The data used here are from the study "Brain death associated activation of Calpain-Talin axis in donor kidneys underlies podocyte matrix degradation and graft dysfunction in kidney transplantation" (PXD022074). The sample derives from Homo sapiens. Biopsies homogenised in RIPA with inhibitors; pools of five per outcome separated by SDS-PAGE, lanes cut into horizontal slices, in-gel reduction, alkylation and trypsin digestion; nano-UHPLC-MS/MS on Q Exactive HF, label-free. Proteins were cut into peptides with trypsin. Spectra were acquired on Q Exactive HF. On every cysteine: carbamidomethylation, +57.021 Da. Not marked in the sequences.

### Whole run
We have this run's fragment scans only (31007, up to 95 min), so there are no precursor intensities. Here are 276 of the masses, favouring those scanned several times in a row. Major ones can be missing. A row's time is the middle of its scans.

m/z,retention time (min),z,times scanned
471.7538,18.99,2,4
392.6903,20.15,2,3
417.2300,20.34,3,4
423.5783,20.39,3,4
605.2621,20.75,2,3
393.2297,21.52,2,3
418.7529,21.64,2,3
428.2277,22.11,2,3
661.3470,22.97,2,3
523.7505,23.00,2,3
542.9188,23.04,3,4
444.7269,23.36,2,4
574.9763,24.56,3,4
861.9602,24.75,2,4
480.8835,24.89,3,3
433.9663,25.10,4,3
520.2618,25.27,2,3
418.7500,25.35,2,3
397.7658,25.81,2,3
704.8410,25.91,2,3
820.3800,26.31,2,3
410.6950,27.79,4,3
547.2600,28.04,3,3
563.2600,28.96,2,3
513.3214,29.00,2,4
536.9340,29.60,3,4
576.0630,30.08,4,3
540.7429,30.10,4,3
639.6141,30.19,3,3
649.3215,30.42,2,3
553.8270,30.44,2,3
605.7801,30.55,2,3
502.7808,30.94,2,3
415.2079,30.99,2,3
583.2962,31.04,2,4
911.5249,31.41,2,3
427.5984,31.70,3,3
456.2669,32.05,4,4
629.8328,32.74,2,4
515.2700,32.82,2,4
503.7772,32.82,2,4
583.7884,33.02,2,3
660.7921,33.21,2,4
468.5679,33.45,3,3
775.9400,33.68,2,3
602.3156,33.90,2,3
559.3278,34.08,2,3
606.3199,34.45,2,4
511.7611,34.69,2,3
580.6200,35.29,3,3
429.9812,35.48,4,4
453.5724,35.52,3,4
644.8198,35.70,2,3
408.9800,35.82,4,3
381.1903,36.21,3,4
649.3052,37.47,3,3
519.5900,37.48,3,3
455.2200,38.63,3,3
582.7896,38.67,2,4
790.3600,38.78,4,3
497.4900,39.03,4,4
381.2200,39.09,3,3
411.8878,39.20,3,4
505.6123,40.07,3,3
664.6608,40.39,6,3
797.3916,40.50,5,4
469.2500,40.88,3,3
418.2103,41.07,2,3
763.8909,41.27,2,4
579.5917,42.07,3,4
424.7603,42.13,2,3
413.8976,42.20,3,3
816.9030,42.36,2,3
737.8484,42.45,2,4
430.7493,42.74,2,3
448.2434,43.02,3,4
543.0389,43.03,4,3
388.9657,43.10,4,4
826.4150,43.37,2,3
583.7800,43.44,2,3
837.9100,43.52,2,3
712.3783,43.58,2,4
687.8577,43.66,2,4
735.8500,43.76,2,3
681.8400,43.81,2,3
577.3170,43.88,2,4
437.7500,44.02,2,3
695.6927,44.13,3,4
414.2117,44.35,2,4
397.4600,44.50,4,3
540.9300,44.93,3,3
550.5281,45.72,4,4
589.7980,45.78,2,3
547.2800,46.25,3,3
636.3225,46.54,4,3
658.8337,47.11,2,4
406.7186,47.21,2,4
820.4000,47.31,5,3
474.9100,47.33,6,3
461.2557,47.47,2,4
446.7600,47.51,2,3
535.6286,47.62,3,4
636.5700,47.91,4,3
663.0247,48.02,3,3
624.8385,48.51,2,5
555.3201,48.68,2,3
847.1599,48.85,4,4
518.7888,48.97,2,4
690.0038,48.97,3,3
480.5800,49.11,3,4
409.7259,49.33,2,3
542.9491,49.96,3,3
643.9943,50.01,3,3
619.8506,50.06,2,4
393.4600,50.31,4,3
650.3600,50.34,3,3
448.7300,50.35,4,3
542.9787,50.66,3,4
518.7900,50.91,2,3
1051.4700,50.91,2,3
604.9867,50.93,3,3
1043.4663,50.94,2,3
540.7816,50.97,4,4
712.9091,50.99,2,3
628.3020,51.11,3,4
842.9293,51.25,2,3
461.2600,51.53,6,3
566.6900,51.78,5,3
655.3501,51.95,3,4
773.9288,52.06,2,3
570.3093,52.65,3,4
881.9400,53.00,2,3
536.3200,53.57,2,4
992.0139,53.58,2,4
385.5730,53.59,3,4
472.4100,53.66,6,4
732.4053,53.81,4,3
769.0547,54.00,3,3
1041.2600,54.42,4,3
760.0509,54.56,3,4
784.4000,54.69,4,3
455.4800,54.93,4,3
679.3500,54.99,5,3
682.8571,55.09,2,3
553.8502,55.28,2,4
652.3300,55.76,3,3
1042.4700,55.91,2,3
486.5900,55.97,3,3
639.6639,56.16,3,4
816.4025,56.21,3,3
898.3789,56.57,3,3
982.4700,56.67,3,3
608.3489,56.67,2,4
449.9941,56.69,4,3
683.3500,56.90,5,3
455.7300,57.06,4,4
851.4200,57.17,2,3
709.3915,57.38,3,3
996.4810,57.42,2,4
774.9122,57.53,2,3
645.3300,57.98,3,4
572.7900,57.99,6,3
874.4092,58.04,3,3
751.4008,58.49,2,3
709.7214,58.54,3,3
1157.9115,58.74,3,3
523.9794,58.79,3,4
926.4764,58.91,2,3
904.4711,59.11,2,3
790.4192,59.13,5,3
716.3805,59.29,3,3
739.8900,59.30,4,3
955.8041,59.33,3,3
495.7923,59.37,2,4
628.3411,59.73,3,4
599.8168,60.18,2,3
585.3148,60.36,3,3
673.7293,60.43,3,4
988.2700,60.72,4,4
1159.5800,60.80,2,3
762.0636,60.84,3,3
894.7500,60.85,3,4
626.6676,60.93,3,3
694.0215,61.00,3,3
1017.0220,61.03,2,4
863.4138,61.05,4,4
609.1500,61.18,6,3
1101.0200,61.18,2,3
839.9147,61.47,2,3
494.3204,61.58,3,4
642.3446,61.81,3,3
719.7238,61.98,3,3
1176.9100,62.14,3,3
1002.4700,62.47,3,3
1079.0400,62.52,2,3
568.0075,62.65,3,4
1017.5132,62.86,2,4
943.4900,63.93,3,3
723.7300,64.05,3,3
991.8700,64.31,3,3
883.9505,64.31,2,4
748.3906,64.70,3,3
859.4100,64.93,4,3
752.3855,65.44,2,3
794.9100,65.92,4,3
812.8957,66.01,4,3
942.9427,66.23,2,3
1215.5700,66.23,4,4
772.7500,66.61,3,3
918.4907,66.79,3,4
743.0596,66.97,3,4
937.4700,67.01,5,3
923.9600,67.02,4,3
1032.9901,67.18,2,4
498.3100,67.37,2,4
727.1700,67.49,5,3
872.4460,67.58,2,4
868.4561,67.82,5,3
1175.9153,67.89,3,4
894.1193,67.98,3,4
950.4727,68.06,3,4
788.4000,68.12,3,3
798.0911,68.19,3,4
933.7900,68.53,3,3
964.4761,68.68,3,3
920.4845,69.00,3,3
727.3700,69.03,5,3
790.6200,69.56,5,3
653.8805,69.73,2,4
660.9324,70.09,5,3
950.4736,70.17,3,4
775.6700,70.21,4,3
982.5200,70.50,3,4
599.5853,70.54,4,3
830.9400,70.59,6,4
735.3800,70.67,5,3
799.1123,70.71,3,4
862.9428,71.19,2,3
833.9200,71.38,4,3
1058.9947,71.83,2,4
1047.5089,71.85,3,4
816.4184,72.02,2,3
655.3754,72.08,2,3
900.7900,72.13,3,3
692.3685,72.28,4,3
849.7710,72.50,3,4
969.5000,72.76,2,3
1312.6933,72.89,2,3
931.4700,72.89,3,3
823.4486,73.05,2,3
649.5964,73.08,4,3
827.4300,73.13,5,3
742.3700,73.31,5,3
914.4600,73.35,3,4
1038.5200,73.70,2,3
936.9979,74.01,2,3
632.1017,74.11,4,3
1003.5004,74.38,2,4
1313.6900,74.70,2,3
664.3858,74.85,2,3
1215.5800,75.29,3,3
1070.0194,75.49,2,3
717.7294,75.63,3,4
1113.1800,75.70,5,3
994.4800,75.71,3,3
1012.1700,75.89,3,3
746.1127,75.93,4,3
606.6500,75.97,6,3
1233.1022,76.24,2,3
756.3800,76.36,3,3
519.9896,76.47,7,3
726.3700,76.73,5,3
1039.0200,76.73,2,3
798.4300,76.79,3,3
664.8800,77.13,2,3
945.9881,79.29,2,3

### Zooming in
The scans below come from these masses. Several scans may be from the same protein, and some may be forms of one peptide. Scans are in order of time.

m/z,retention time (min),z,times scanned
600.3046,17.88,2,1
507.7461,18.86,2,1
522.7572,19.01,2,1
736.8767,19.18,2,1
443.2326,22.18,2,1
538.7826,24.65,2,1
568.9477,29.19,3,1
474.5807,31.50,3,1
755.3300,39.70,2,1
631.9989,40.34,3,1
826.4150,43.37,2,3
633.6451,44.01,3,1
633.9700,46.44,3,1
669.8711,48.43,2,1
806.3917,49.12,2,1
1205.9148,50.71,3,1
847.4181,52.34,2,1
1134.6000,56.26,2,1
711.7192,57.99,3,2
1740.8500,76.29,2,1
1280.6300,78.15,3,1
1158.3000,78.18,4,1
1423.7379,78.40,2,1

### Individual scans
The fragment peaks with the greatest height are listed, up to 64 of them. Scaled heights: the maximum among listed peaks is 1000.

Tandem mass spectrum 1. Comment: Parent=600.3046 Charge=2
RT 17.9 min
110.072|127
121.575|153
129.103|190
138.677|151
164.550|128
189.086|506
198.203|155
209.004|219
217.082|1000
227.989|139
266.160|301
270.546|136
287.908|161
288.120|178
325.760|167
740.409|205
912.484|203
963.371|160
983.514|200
Matched peaks: 740.409 y7; 912.484 y9; 983.514 y10; 217.082 b2; 288.120 b3; 129.103 y1-H2O; 189.086 a2; 266.160 int(HK); 110.072 imm H
Call: SEATAAAEHKGK
Confidence in the match: fairly confident, 90%
Source protein: Phosphoenolpyruvate carboxykinase, cytosolic [GTP] (PCK1, P35558)

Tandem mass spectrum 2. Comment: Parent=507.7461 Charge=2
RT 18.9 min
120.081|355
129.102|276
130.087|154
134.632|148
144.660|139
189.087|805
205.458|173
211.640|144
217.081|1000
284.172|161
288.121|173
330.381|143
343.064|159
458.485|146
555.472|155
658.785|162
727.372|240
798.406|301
Relative to scan 1, this peptide measures about 185.12 Da lighter. Shared peaks include scan 1's b2 and b3. Shifted by that mass: that scan's y9 to 727.372 (y7 here), y10 to 798.406 (y8 here).
Matched peaks: 284.172 y2; 727.372 y7; 798.406 y8; 217.081 b2; 288.121 b3; 129.102 y1-H2O; 130.087 y1-NH3; 189.087 a2
Call: SEATAAAEHK
Confidence in the match: fairly confident, 90%
Source protein: Phosphoenolpyruvate carboxykinase, cytosolic [GTP] (PCK1, P35558)

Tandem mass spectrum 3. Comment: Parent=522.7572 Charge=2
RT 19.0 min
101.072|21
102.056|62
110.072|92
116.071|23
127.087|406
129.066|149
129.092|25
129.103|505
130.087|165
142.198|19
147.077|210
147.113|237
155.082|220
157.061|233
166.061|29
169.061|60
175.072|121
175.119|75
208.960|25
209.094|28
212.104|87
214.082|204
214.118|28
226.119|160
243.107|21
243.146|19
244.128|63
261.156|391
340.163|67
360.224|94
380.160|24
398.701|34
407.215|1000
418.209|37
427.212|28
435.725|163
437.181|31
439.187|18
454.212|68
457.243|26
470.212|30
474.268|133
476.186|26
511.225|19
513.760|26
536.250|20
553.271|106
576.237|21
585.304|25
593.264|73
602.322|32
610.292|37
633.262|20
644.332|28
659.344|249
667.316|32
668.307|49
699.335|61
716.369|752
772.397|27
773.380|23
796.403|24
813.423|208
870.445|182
Matched peaks: 147.113 y1; 261.156 y2; 360.224 y3; 474.268 y4; 602.322 y5; 659.344 y6; 716.369 y7; 813.423 y8; 407.215 y8^2; 870.445 y9; 435.725 y9^2; 175.072 b2; 129.103 y1-H2O; 130.087 y1-NH3; 243.146 y2-H2O; 244.128 y2-NH3; 457.243 y4-NH3; 585.304 y5-NH3; 699.335 y7-NH3; 398.701 y8-NH3^2; 427.212 y9-NH3^2; 157.061 b2-H2O; 214.082 b3-H2O; 147.077 a2; 127.087 int(GP-CO); 155.082 int(GP); 212.104 int(GPG); 214.118 int(NV); 243.107 int(QN); 340.163 int(PGGQ); 553.271 int(PGGQNV); 101.072 imm Q
Call: SSGPGGQNVNK
Confidence in the match: confident, 99%
Source protein: Large ribosomal subunit protein mL62 (MRPL58, Q14197)

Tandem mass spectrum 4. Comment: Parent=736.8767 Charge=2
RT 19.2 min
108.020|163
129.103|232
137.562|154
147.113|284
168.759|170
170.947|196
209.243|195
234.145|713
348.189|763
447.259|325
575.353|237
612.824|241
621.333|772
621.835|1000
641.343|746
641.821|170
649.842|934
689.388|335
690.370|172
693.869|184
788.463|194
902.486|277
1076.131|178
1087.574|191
Compared with scan 3, the neutral mass is about 428.24 Da heavier. The peaks in common include scan 3's y1. Moved by the same mass, divided by the ion's charge: that scan's y2 to 689.388 (y6 here), y3 to 788.463 (y7 here), y6 to 1087.574 (y10 here), y8^2 to 621.333 (y12^2 here), y9^2 to 649.842 (y13^2 here).
Matched peaks: 147.113 y1; 234.145 y2; 348.189 y3; 447.259 y4; 575.353 y5; 689.388 y6; 788.463 y7; 1087.574 y10; 621.333 y12^2; 649.842 y13^2; 129.103 y1-H2O; 612.824 y12-NH3^2; 641.343 y13-NH3^2; 621.835 y12^2+i
Call: SSGPGGQNVNKVNSK
Confidence in the match: confident, 99%
Source protein: Large ribosomal subunit protein mL62 (MRPL58, Q14197)

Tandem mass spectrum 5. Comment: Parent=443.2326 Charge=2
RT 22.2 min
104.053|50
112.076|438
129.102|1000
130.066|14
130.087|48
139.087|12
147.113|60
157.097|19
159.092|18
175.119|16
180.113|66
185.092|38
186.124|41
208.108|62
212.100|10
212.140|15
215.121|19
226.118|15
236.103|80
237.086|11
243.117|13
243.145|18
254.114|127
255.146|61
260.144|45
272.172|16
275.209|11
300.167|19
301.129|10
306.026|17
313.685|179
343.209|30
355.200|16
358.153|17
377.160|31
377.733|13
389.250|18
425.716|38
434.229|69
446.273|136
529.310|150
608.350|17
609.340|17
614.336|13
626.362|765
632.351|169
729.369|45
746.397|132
Matched peaks: 147.113 y1; 275.209 y2; 389.250 y4; 446.273 y5; 632.351 y6; 746.397 y7; 254.114 b2; 129.102 y1-H2O; 130.087 y1-NH3; 729.369 y7-NH3; 236.103 b2-H2O; 237.086 b2-NH3; 112.076 a1; 226.118 a2; 434.229 precursor-H2O^2; 243.145 int(GGK); 300.167 int(GGGK); 301.129 int(WGG); 358.153 int(NWG); 159.092 imm W
Call: [Acetyl]-PNWGGGKK
Confidence in the match: confident, 99%
Source protein: Cysteine and glycine-rich protein 1 (CSRP1, P21291)
Further peaks fit a co-eluting peptide: MKPSVAPR (2+, m/z 443.25): 175.119 y1; 260.144 b2; 272.172 y2; 343.209 y3; 529.310 y5; 614.336 b6; 626.362 y6

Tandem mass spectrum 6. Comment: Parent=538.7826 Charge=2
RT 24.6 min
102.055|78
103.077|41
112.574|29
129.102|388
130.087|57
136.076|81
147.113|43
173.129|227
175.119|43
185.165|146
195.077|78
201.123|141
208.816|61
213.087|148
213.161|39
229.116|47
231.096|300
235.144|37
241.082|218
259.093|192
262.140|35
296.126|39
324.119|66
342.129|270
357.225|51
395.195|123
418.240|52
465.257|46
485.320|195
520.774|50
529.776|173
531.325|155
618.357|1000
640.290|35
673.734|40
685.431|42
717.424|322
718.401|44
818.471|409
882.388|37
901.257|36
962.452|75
Matched peaks: 262.140 y2; 418.240 y3; 531.325 y4; 618.357 y5; 717.424 y6; 818.471 y7; 259.093 b2; 465.257 y8-H2O^2; 241.082 b2-H2O; 342.129 b3-H2O; 102.055 a1; 231.096 a2; 529.776 precursor-H2O^2; 173.129 int(TV-CO); 201.123 int(TV); 357.225 int(SLR); 485.320 int(SLRK)
Call: EETVSLRKD
Confidence in the match: confident, 99%
Source protein: Proteasome subunit beta type-1 (PSMB1, P20618)

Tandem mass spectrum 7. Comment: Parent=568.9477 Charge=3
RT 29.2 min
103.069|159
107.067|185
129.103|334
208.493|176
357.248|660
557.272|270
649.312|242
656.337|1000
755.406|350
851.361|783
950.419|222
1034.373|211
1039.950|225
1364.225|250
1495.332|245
Matched peaks: 649.312 y5; 851.361 y7; 950.419 y8; 557.272 b5; 656.337 b6; 755.406 b7; 129.103 y1-H2O
Call: GRVEDVVVSDECRGK
Confidence in the match: fairly confident, 90%
Source protein: Glucosamine 6-phosphate N-acetyltransferase (GNPNAT1, Q96EK6)

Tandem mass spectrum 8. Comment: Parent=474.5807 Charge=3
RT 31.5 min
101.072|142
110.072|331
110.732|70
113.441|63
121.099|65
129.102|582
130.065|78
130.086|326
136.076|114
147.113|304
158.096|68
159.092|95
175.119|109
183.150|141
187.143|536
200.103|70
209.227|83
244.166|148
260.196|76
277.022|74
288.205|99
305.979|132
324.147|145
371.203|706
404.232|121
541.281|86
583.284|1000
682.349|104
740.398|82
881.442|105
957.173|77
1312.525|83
Matched peaks: 147.113 y1; 404.232 y3; 541.281 y4; 740.398 y6; 371.203 b3; 583.284 b5; 682.349 b6; 881.442 b8; 129.102 y1-H2O; 130.086 y1-NH3; 200.103 int(AQ); 324.147 int(HW); 101.072 imm Q; 110.072 imm H; 159.092 imm W
Call: RVDPDVAQHWAK
Confidence in the match: confident, 99%
Source protein: NF-kappa-B inhibitor-interacting Ras-like protein 2 (NKIRAS2, Q9NYR9)

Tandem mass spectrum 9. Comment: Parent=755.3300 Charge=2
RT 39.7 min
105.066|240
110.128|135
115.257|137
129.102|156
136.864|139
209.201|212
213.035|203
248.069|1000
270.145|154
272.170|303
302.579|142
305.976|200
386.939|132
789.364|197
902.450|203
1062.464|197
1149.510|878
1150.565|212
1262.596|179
Matched peaks: 272.170 y2; 789.364 y7; 902.450 y8; 1149.510 y10; 1262.596 y11; 248.069 b2
Call: SCISCLNSNAMPR
Confidence in the match: fairly confident, 90%
Source protein: Peptidyl-tRNA hydrolase (PTRH1, Q86Y79)

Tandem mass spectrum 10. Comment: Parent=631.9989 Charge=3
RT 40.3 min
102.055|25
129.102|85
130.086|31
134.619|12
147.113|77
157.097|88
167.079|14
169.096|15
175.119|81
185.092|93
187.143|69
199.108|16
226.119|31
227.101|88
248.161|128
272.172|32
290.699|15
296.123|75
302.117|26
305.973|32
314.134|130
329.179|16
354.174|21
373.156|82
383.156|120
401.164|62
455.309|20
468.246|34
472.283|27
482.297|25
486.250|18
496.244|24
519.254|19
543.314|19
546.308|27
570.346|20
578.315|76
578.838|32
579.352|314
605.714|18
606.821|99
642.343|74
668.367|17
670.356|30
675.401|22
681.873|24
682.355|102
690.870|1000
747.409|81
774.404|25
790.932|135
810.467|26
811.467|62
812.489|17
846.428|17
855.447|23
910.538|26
Matched peaks: 175.119 y1; 546.308 y5; 578.315 y12^2; 606.821 y13^2; 642.343 y14^2; 690.870 y15^2; 747.409 y16^2; 790.932 y17^2; 855.447 y18^2; 185.092 b2; 314.134 b3; 401.164 b4; 682.355 y15-NH3^2; 167.079 b2-H2O; 296.123 b3-H2O; 383.156 b4-H2O; 496.244 b5-H2O; 157.097 a2; 169.096 int(PA); 199.108 int(PE-CO); 226.119 int(PAG); 227.101 int(PE); 102.055 imm E
Call: SPESLPAGPGAAALEGGTRR
Confidence in the match: fairly confident, 90%
Source protein: Cystin-1 (CYS1, Q717R9)

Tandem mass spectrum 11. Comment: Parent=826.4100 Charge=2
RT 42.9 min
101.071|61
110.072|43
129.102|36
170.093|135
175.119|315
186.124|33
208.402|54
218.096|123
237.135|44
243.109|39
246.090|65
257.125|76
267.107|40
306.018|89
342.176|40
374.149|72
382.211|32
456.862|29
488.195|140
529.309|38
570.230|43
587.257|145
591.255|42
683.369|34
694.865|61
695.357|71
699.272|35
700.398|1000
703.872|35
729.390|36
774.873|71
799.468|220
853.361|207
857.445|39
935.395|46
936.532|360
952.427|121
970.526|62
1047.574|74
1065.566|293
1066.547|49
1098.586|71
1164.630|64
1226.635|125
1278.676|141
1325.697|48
Matched peaks: 175.119 y1; 700.398 y6; 799.468 y7; 936.532 y8; 1065.566 y9; 1164.630 y10; 1278.676 y11; 703.872 y12^2; 246.090 b2; 374.149 b3; 488.195 b4; 587.257 b5; 853.361 b7; 952.427 b8; 683.369 y6-NH3; 694.865 y12-H2O^2; 695.357 y12-NH3^2; 570.230 b5-NH3; 699.272 b6-NH3; 935.395 b8-NH3; 218.096 a2; 237.135 int(HV); 243.109 int(QN); 267.107 int(EH); 342.176 int(QNV); 101.071 imm Q; 110.072 imm H
Call: NMQNVEHVPLSLDR
Confidence in the match: fairly confident, 90%
Source protein: Proteasome subunit beta type-1 (PSMB1, P20618)

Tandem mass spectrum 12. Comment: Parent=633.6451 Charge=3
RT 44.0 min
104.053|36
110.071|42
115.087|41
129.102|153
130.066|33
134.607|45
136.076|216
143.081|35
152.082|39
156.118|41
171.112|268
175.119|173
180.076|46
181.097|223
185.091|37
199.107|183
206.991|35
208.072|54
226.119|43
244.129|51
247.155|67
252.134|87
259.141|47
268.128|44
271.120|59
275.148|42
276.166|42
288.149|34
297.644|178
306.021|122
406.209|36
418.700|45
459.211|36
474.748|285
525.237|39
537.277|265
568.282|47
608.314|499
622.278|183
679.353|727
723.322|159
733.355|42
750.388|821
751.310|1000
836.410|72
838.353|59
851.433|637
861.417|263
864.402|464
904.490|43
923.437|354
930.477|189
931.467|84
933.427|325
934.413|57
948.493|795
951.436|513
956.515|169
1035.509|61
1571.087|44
Matched peaks: 175.119 y1; 276.166 y2; 537.277 y4; 608.314 y5; 679.353 y6; 750.388 y7; 851.433 y8; 948.493 y9; 474.748 y9^2; 1035.509 y10; 288.149 b2; 459.211 b4; 622.278 b5; 751.310 b6; 864.402 b7; 951.436 b8; 259.141 y2-NH3; 406.209 y3-NH3; 733.355 y7-NH3; 930.477 y9-H2O; 931.467 y9-NH3; 271.120 b2-NH3; 933.427 b8-H2O; 934.413 b8-NH3; 723.322 a6; 836.410 a7; 923.437 a8; 115.087 int(AA-CO); 143.081 int(AA); 171.112 int(PT-CO); 181.097 int(PT-H2O); 185.091 int(SP); 199.107 int(PT); 226.119 int(TAA-H2O); 244.129 int(TAA); 104.053 imm M; 136.076 imm Y
Call: MRNGYELSPTAAANFTR
Confidence in the match: confident, 99%
Source protein: Proteasome subunit beta type-2 (PSMB2, P49721)

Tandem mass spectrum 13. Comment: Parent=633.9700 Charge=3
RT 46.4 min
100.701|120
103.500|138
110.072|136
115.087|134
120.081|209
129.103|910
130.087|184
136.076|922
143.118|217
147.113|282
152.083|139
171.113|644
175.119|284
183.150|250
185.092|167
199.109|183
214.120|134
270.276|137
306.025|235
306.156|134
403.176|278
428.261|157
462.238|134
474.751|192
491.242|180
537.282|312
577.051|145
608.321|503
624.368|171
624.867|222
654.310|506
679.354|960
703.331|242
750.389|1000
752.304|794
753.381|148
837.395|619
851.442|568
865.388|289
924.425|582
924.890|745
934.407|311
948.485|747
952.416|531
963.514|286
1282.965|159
Relative to scan 12, this peptide measures about 0.97 Da heavier. Shared peaks include scan 12's y1, y4, y5, y6, y7, y8, y9 and y9^2. Moved by the same mass: that scan's b7 to 865.388, b8 to 952.416.
Matched peaks: 175.119 y1; 537.282 y4; 608.321 y5; 679.354 y6; 750.389 y7; 851.442 y8; 948.485 y9; 474.751 y9^2; 403.176 b3; 752.304 b6; 865.388 b7; 952.416 b8; 934.407 b8-H2O; 837.395 a7; 924.425 a8; 171.113 int(PT-CO); 185.092 int(SP); 199.109 int(PT); 214.120 int(AAA); 120.081 imm F; 136.076 imm Y
Call: MRN[Deamidated]GYELSPTAAANFTR
Confidence in the match: fairly confident, 95%
Source protein: Proteasome subunit beta type-2 (PSMB2, P49721)

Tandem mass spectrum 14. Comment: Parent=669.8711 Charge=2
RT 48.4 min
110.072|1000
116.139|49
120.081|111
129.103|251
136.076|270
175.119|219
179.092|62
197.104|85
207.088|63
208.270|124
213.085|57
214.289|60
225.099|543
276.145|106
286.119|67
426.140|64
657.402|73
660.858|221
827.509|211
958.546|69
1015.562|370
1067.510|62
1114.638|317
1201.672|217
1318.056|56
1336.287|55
Matched peaks: 175.119 y1; 657.402 y6; 827.509 y8; 958.546 y9; 1015.562 y10; 1114.638 y11; 1201.672 y12; 225.099 b2; 207.088 b2-H2O; 197.104 a2; 660.858 precursor-H2O^2; 110.072 imm H
Call: HSVGMAVLGQLAR
Confidence in the match: confident, 99%
Source protein: Peptidyl-tRNA hydrolase (PTRH1, Q86Y79)

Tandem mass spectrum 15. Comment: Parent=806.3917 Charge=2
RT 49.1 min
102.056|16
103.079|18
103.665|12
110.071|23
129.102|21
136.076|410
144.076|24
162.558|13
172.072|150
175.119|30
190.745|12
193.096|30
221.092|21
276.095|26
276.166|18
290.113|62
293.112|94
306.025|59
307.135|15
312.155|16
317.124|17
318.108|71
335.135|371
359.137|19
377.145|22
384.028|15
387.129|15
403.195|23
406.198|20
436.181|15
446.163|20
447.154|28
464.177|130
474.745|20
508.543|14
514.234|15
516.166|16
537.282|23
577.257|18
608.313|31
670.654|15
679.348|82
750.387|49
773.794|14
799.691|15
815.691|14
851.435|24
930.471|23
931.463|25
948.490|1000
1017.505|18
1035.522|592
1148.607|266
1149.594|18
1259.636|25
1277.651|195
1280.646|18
Compared with scan 12, the neutral mass is about 287.14 Da lighter. The peaks in common include scan 12's y4, y5, y6, y7, y8, y9, y9^2 and y10. Shifted by that mass: scan 12's b4 to 172.072 (b2 here), b5 to 335.135 (b3 here), b6 to 464.177 (b4 here), b7 to 577.257 (b5 here).
Matched peaks: 175.119 y1; 276.166 y2; 537.282 y4; 608.313 y5; 679.348 y6; 750.387 y7; 851.435 y8; 948.490 y9; 474.745 y9^2; 1035.522 y10; 1148.607 y11; 1277.651 y12; 172.072 b2; 335.135 b3; 464.177 b4; 577.257 b5; 930.471 y9-H2O; 931.463 y9-NH3; 1017.505 y10-H2O; 1259.636 y12-H2O; 317.124 b3-H2O; 318.108 b3-NH3; 446.163 b4-H2O; 447.154 b4-NH3; 144.076 a2; 307.135 a3; 436.181 a4; 193.096 int(GY-CO); 221.092 int(GY); 293.112 int(YE); 406.198 int(YEL); 102.056 imm E; 136.076 imm Y
Call: NGYELSPTAAANFTR
Confidence in the match: confident, 99%
Source protein: Proteasome subunit beta type-2 (PSMB2, P49721)

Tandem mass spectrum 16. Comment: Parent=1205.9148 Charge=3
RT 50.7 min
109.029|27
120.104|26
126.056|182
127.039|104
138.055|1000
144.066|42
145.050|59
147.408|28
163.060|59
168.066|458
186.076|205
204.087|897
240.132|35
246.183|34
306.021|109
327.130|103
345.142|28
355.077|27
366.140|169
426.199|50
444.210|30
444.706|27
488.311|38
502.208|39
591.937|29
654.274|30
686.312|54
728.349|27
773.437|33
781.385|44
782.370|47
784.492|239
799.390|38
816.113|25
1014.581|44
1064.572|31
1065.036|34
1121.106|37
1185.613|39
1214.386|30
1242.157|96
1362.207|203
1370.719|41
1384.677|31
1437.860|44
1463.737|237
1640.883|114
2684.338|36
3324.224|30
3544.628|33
Matched peaks: 246.183 y2; 488.311 y4; 784.492 y7; 1014.581 y9; 345.142 b4; 444.210 b5; 686.312 b7; 799.390 b8; 327.130 b4-H2O; 426.199 b5-H2O; 781.385 b8-H2O; 782.370 b8-NH3; 138.055 ox HexNAc fragment; 144.066 ox HexNAc fragment; 168.066 ox HexNAc-2H2O; 186.076 ox HexNAc-H2O; 204.087 ox HexNAc; 366.140 ox HexHexNAc; 1362.207 Y0^2; 1463.737 Y1^2
Call: ADGTVNQIEGEATPVN[Glycan:HexNAc2Hex3]LTEPAKLEVK
Confidence in the match: fairly confident, 90%
Source protein: Apolipoprotein D (APOD, P05090)

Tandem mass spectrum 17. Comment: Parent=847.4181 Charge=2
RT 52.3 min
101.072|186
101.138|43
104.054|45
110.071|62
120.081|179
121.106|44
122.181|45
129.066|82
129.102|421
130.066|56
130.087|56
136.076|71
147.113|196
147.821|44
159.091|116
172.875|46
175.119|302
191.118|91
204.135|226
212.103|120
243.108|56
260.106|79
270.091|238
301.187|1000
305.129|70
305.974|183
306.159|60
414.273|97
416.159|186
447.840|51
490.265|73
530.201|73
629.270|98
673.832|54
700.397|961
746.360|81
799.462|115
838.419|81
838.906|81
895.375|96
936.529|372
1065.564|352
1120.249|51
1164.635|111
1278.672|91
Compared with scan 11, the neutral mass is about 42.02 Da heavier. Shared peaks include that scan's y1, y6, y7, y8, y9, y10 and y11. Shifted by that mass: that scan's b3 to 416.159, b4 to 530.201, b5 to 629.270, b7 to 895.375.
Matched peaks: 175.119 y1; 490.265 y4; 700.397 y6; 799.462 y7; 936.529 y8; 1065.564 y9; 1164.635 y10; 1278.672 y11; 416.159 b3; 530.201 b4; 629.270 b5; 895.375 b7; 270.091 b2-H2O; 129.066 a1; 260.106 a2; 838.419 precursor-H2O^2; 838.906 precursor-NH3^2; 243.108 int(QN); 101.072 imm Q; 104.054 imm M; 110.071 imm H
Call: [Acetyl]-NMQNVEHVPLSLDR
Confidence in the match: fairly confident, 85%
Source protein: Proteasome subunit beta type-1 (PSMB1, P20618)

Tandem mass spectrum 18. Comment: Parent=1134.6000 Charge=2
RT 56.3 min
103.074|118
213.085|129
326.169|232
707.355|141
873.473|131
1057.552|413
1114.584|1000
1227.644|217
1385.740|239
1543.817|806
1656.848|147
Matched peaks: 873.473 y9; 1057.552 y11; 1114.584 y12; 1385.740 y15; 1543.817 y17; 213.085 int(PD); 326.169 int(PDL)
Call: TGQPDLLGTGTLGPSPTATGTLGR
Confidence in the match: tentative, 60%
Source protein: Protein eva-1 homolog B (EVA1B, Q9NVM1), if the peptide is right

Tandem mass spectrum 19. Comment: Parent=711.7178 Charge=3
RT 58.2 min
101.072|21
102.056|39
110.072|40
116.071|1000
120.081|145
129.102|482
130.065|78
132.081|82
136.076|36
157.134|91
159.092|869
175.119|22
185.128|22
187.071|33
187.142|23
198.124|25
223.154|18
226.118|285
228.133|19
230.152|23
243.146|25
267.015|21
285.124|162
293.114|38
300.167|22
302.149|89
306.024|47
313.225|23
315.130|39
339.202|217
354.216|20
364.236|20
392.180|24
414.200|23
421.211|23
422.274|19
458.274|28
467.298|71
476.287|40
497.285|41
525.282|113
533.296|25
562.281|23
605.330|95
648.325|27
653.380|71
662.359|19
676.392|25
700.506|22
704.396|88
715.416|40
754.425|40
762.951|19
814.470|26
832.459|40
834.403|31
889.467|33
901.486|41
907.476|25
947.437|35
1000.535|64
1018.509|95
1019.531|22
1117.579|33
Matched peaks: 116.071 y1; 302.149 y2; 185.128 b2; 313.225 b3; 476.287 b4; 605.330 b5; 704.396 b6; 832.459 b7; 889.467 b8; 1018.509 b9; 1117.579 b10; 525.282 y4-H2O; 458.274 b4-H2O; 1000.535 b17-H2O^2; 157.134 a2; 187.071 int(GE); 198.124 int(PQ-CO); 226.118 int(PQ); 228.133 int(VQ); 293.114 int(YE); 315.130 int(QGE); 339.202 int(PQL); 354.216 int(KPQ); 392.180 int(YEV); 414.200 int(EVQG); 421.211 int(KYE); 467.298 int(KPQL); 101.072 imm Q; 102.056 imm E; 120.081 imm F; 136.076 imm Y; 159.092 imm W
Call: ALKYEVQGEVFTKPQLWP
Confidence in the match: confident, 99%
Source protein: C-reactive protein (CRP, P02741)

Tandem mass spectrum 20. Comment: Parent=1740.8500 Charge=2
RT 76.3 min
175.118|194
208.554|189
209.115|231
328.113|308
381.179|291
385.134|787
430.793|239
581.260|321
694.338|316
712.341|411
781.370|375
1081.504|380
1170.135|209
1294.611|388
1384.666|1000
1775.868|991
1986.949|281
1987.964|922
Matched peaks: 175.118 y1; 1081.504 y9; 1294.611 y11; 1775.868 y16; 1987.964 y18; 1384.666 y26^2; 712.341 b7; 581.260 b6-H2O; 694.338 b7-H2O; 328.113 int(PDD); 385.134 int(GPDD)
Call: LGPDDTLPGPELSAEPDGPLN[Deamidated]VNVFTSAEELER as its M+1 isotope
Confidence in the match: tentative, 55%
Source protein: Protein eva-1 homolog B (EVA1B, Q9NVM1), if the peptide is right

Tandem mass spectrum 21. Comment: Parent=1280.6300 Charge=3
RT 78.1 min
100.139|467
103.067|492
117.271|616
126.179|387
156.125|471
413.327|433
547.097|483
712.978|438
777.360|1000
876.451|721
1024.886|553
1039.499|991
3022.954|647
Matched peaks: 777.360 y7; 876.451 y8; 1039.499 y9
Call: TSILEQLLYGNHVVGSEMIETQEDIYVGSIETDR as its M+1 isotope
Confidence in the match: tentative, 50%
Also possible: TSILEQLLYGN[Deamidated]HVVGSEMIETQEDIYVGSIETDR (doubtful, 5%)
A deamidated peptide is hard to tell from a heavier isotope of the unmodified one.
Source protein: NF-kappa-B inhibitor-interacting Ras-like protein 2 (NKIRAS2, Q9NYR9), if the peptide is right

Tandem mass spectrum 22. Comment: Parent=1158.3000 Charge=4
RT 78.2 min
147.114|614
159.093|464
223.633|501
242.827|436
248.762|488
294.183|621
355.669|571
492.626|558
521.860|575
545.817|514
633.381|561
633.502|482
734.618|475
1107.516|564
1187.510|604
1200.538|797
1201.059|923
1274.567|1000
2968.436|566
Matched peaks: none
Call: no reliable match

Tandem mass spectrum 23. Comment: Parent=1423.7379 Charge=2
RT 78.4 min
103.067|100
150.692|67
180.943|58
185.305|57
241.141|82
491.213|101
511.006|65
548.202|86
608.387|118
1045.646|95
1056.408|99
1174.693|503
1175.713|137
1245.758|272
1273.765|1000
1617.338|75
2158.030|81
Matched peaks: 608.387 b6; 1045.646 b10; 1174.693 b11; 1273.765 b12; 491.213 int(PTYE)
Call: IRLGPAPLNLEVPTYEFTSDDMVIVG
Confidence in the match: tentative, 60%
Source protein: Cytochrome b-c1 complex subunit Rieske, mitochondrial (UQCRFS1, P47985), if the peptide is right

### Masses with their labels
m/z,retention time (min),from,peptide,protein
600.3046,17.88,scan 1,SEATAAAEHKGK,PCK1
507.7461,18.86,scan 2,SEATAAAEHK,PCK1
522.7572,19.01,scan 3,SSGPGGQNVNK,MRPL58
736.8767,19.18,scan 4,SSGPGGQNVNKVNSK,MRPL58
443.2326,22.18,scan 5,[Acetyl]-PNWGGGKK,CSRP1
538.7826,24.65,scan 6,EETVSLRKD,PSMB1
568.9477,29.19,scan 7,GRVEDVVVSDECRGK,GNPNAT1
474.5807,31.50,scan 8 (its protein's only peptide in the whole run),RVDPDVAQHWAK,NKIRAS2 (rests on one peptide)
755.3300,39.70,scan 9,SCISCLNSNAMPR,PTRH1
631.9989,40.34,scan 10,SPESLPAGPGAAALEGGTRR,CYS1
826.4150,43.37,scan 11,NMQNVEHVPLSLDR,PSMB1
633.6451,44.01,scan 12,MRNGYELSPTAAANFTR,PSMB2
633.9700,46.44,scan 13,MRN[Deamidated]GYELSPTAAANFTR,PSMB2
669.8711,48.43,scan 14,HSVGMAVLGQLAR,PTRH1
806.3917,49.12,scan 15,NGYELSPTAAANFTR,PSMB2
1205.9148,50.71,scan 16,ADGTVNQIEGEATPVN[Glycan:HexNAc2Hex3]LTEPAKLEVK,APOD
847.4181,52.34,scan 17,[Acetyl]-NMQNVEHVPLSLDR,PSMB1
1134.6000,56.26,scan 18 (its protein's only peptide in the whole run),TGQPDLLGTGTLGPSPTATGTLGR (uncertain),"EVA1B, if the peptide is right (rests on one peptide)"
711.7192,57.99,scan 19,ALKYEVQGEVFTKPQLWP,CRP
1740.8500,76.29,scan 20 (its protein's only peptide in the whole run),LGPDDTLPGPELSAEPDGPLN[Deamidated]VNVFTSAEELER as its M+1 isotope (uncertain),"EVA1B, if the peptide is right (rests on one peptide)"
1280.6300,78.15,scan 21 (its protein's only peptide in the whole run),TSILEQLLYGNHVVGSEMIETQEDIYVGSIETDR as its M+1 isotope (only a guess),"NKIRAS2, if the peptide is right (rests on one peptide)"
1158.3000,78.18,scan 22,unknown,-
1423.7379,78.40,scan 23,IRLGPAPLNLEVPTYEFTSDDMVIVG (uncertain),"UQCRFS1, if the peptide is right"

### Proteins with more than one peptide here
- Scans 1 and 2: 2 peptides of Phosphoenolpyruvate carboxykinase, cytosolic [GTP] (PCK1, P35558). These scans cover residues 462-473 of its 622 residues.
- Scans 3 and 4: 2 peptides of Large ribosomal subunit protein mL62 (MRPL58, Q14197). These scans cover residues 84-98 of its 206 residues.
- Scans 6, 11 and 17: 2 peptides of Proteasome subunit beta type-1 (PSMB1, P20618). These scans cover residues 185-198 and 233-241 of its 241 residues.
- Scans 9 and 14: 2 peptides of Peptidyl-tRNA hydrolase (PTRH1, Q86Y79). These scans cover residues 46-58 and 146-158 of its 214 residues.
- Scans 12, 13 and 15: 2 peptides of Proteasome subunit beta type-2 (PSMB2, P49721). These scans cover residues 69-85 of its 201 residues.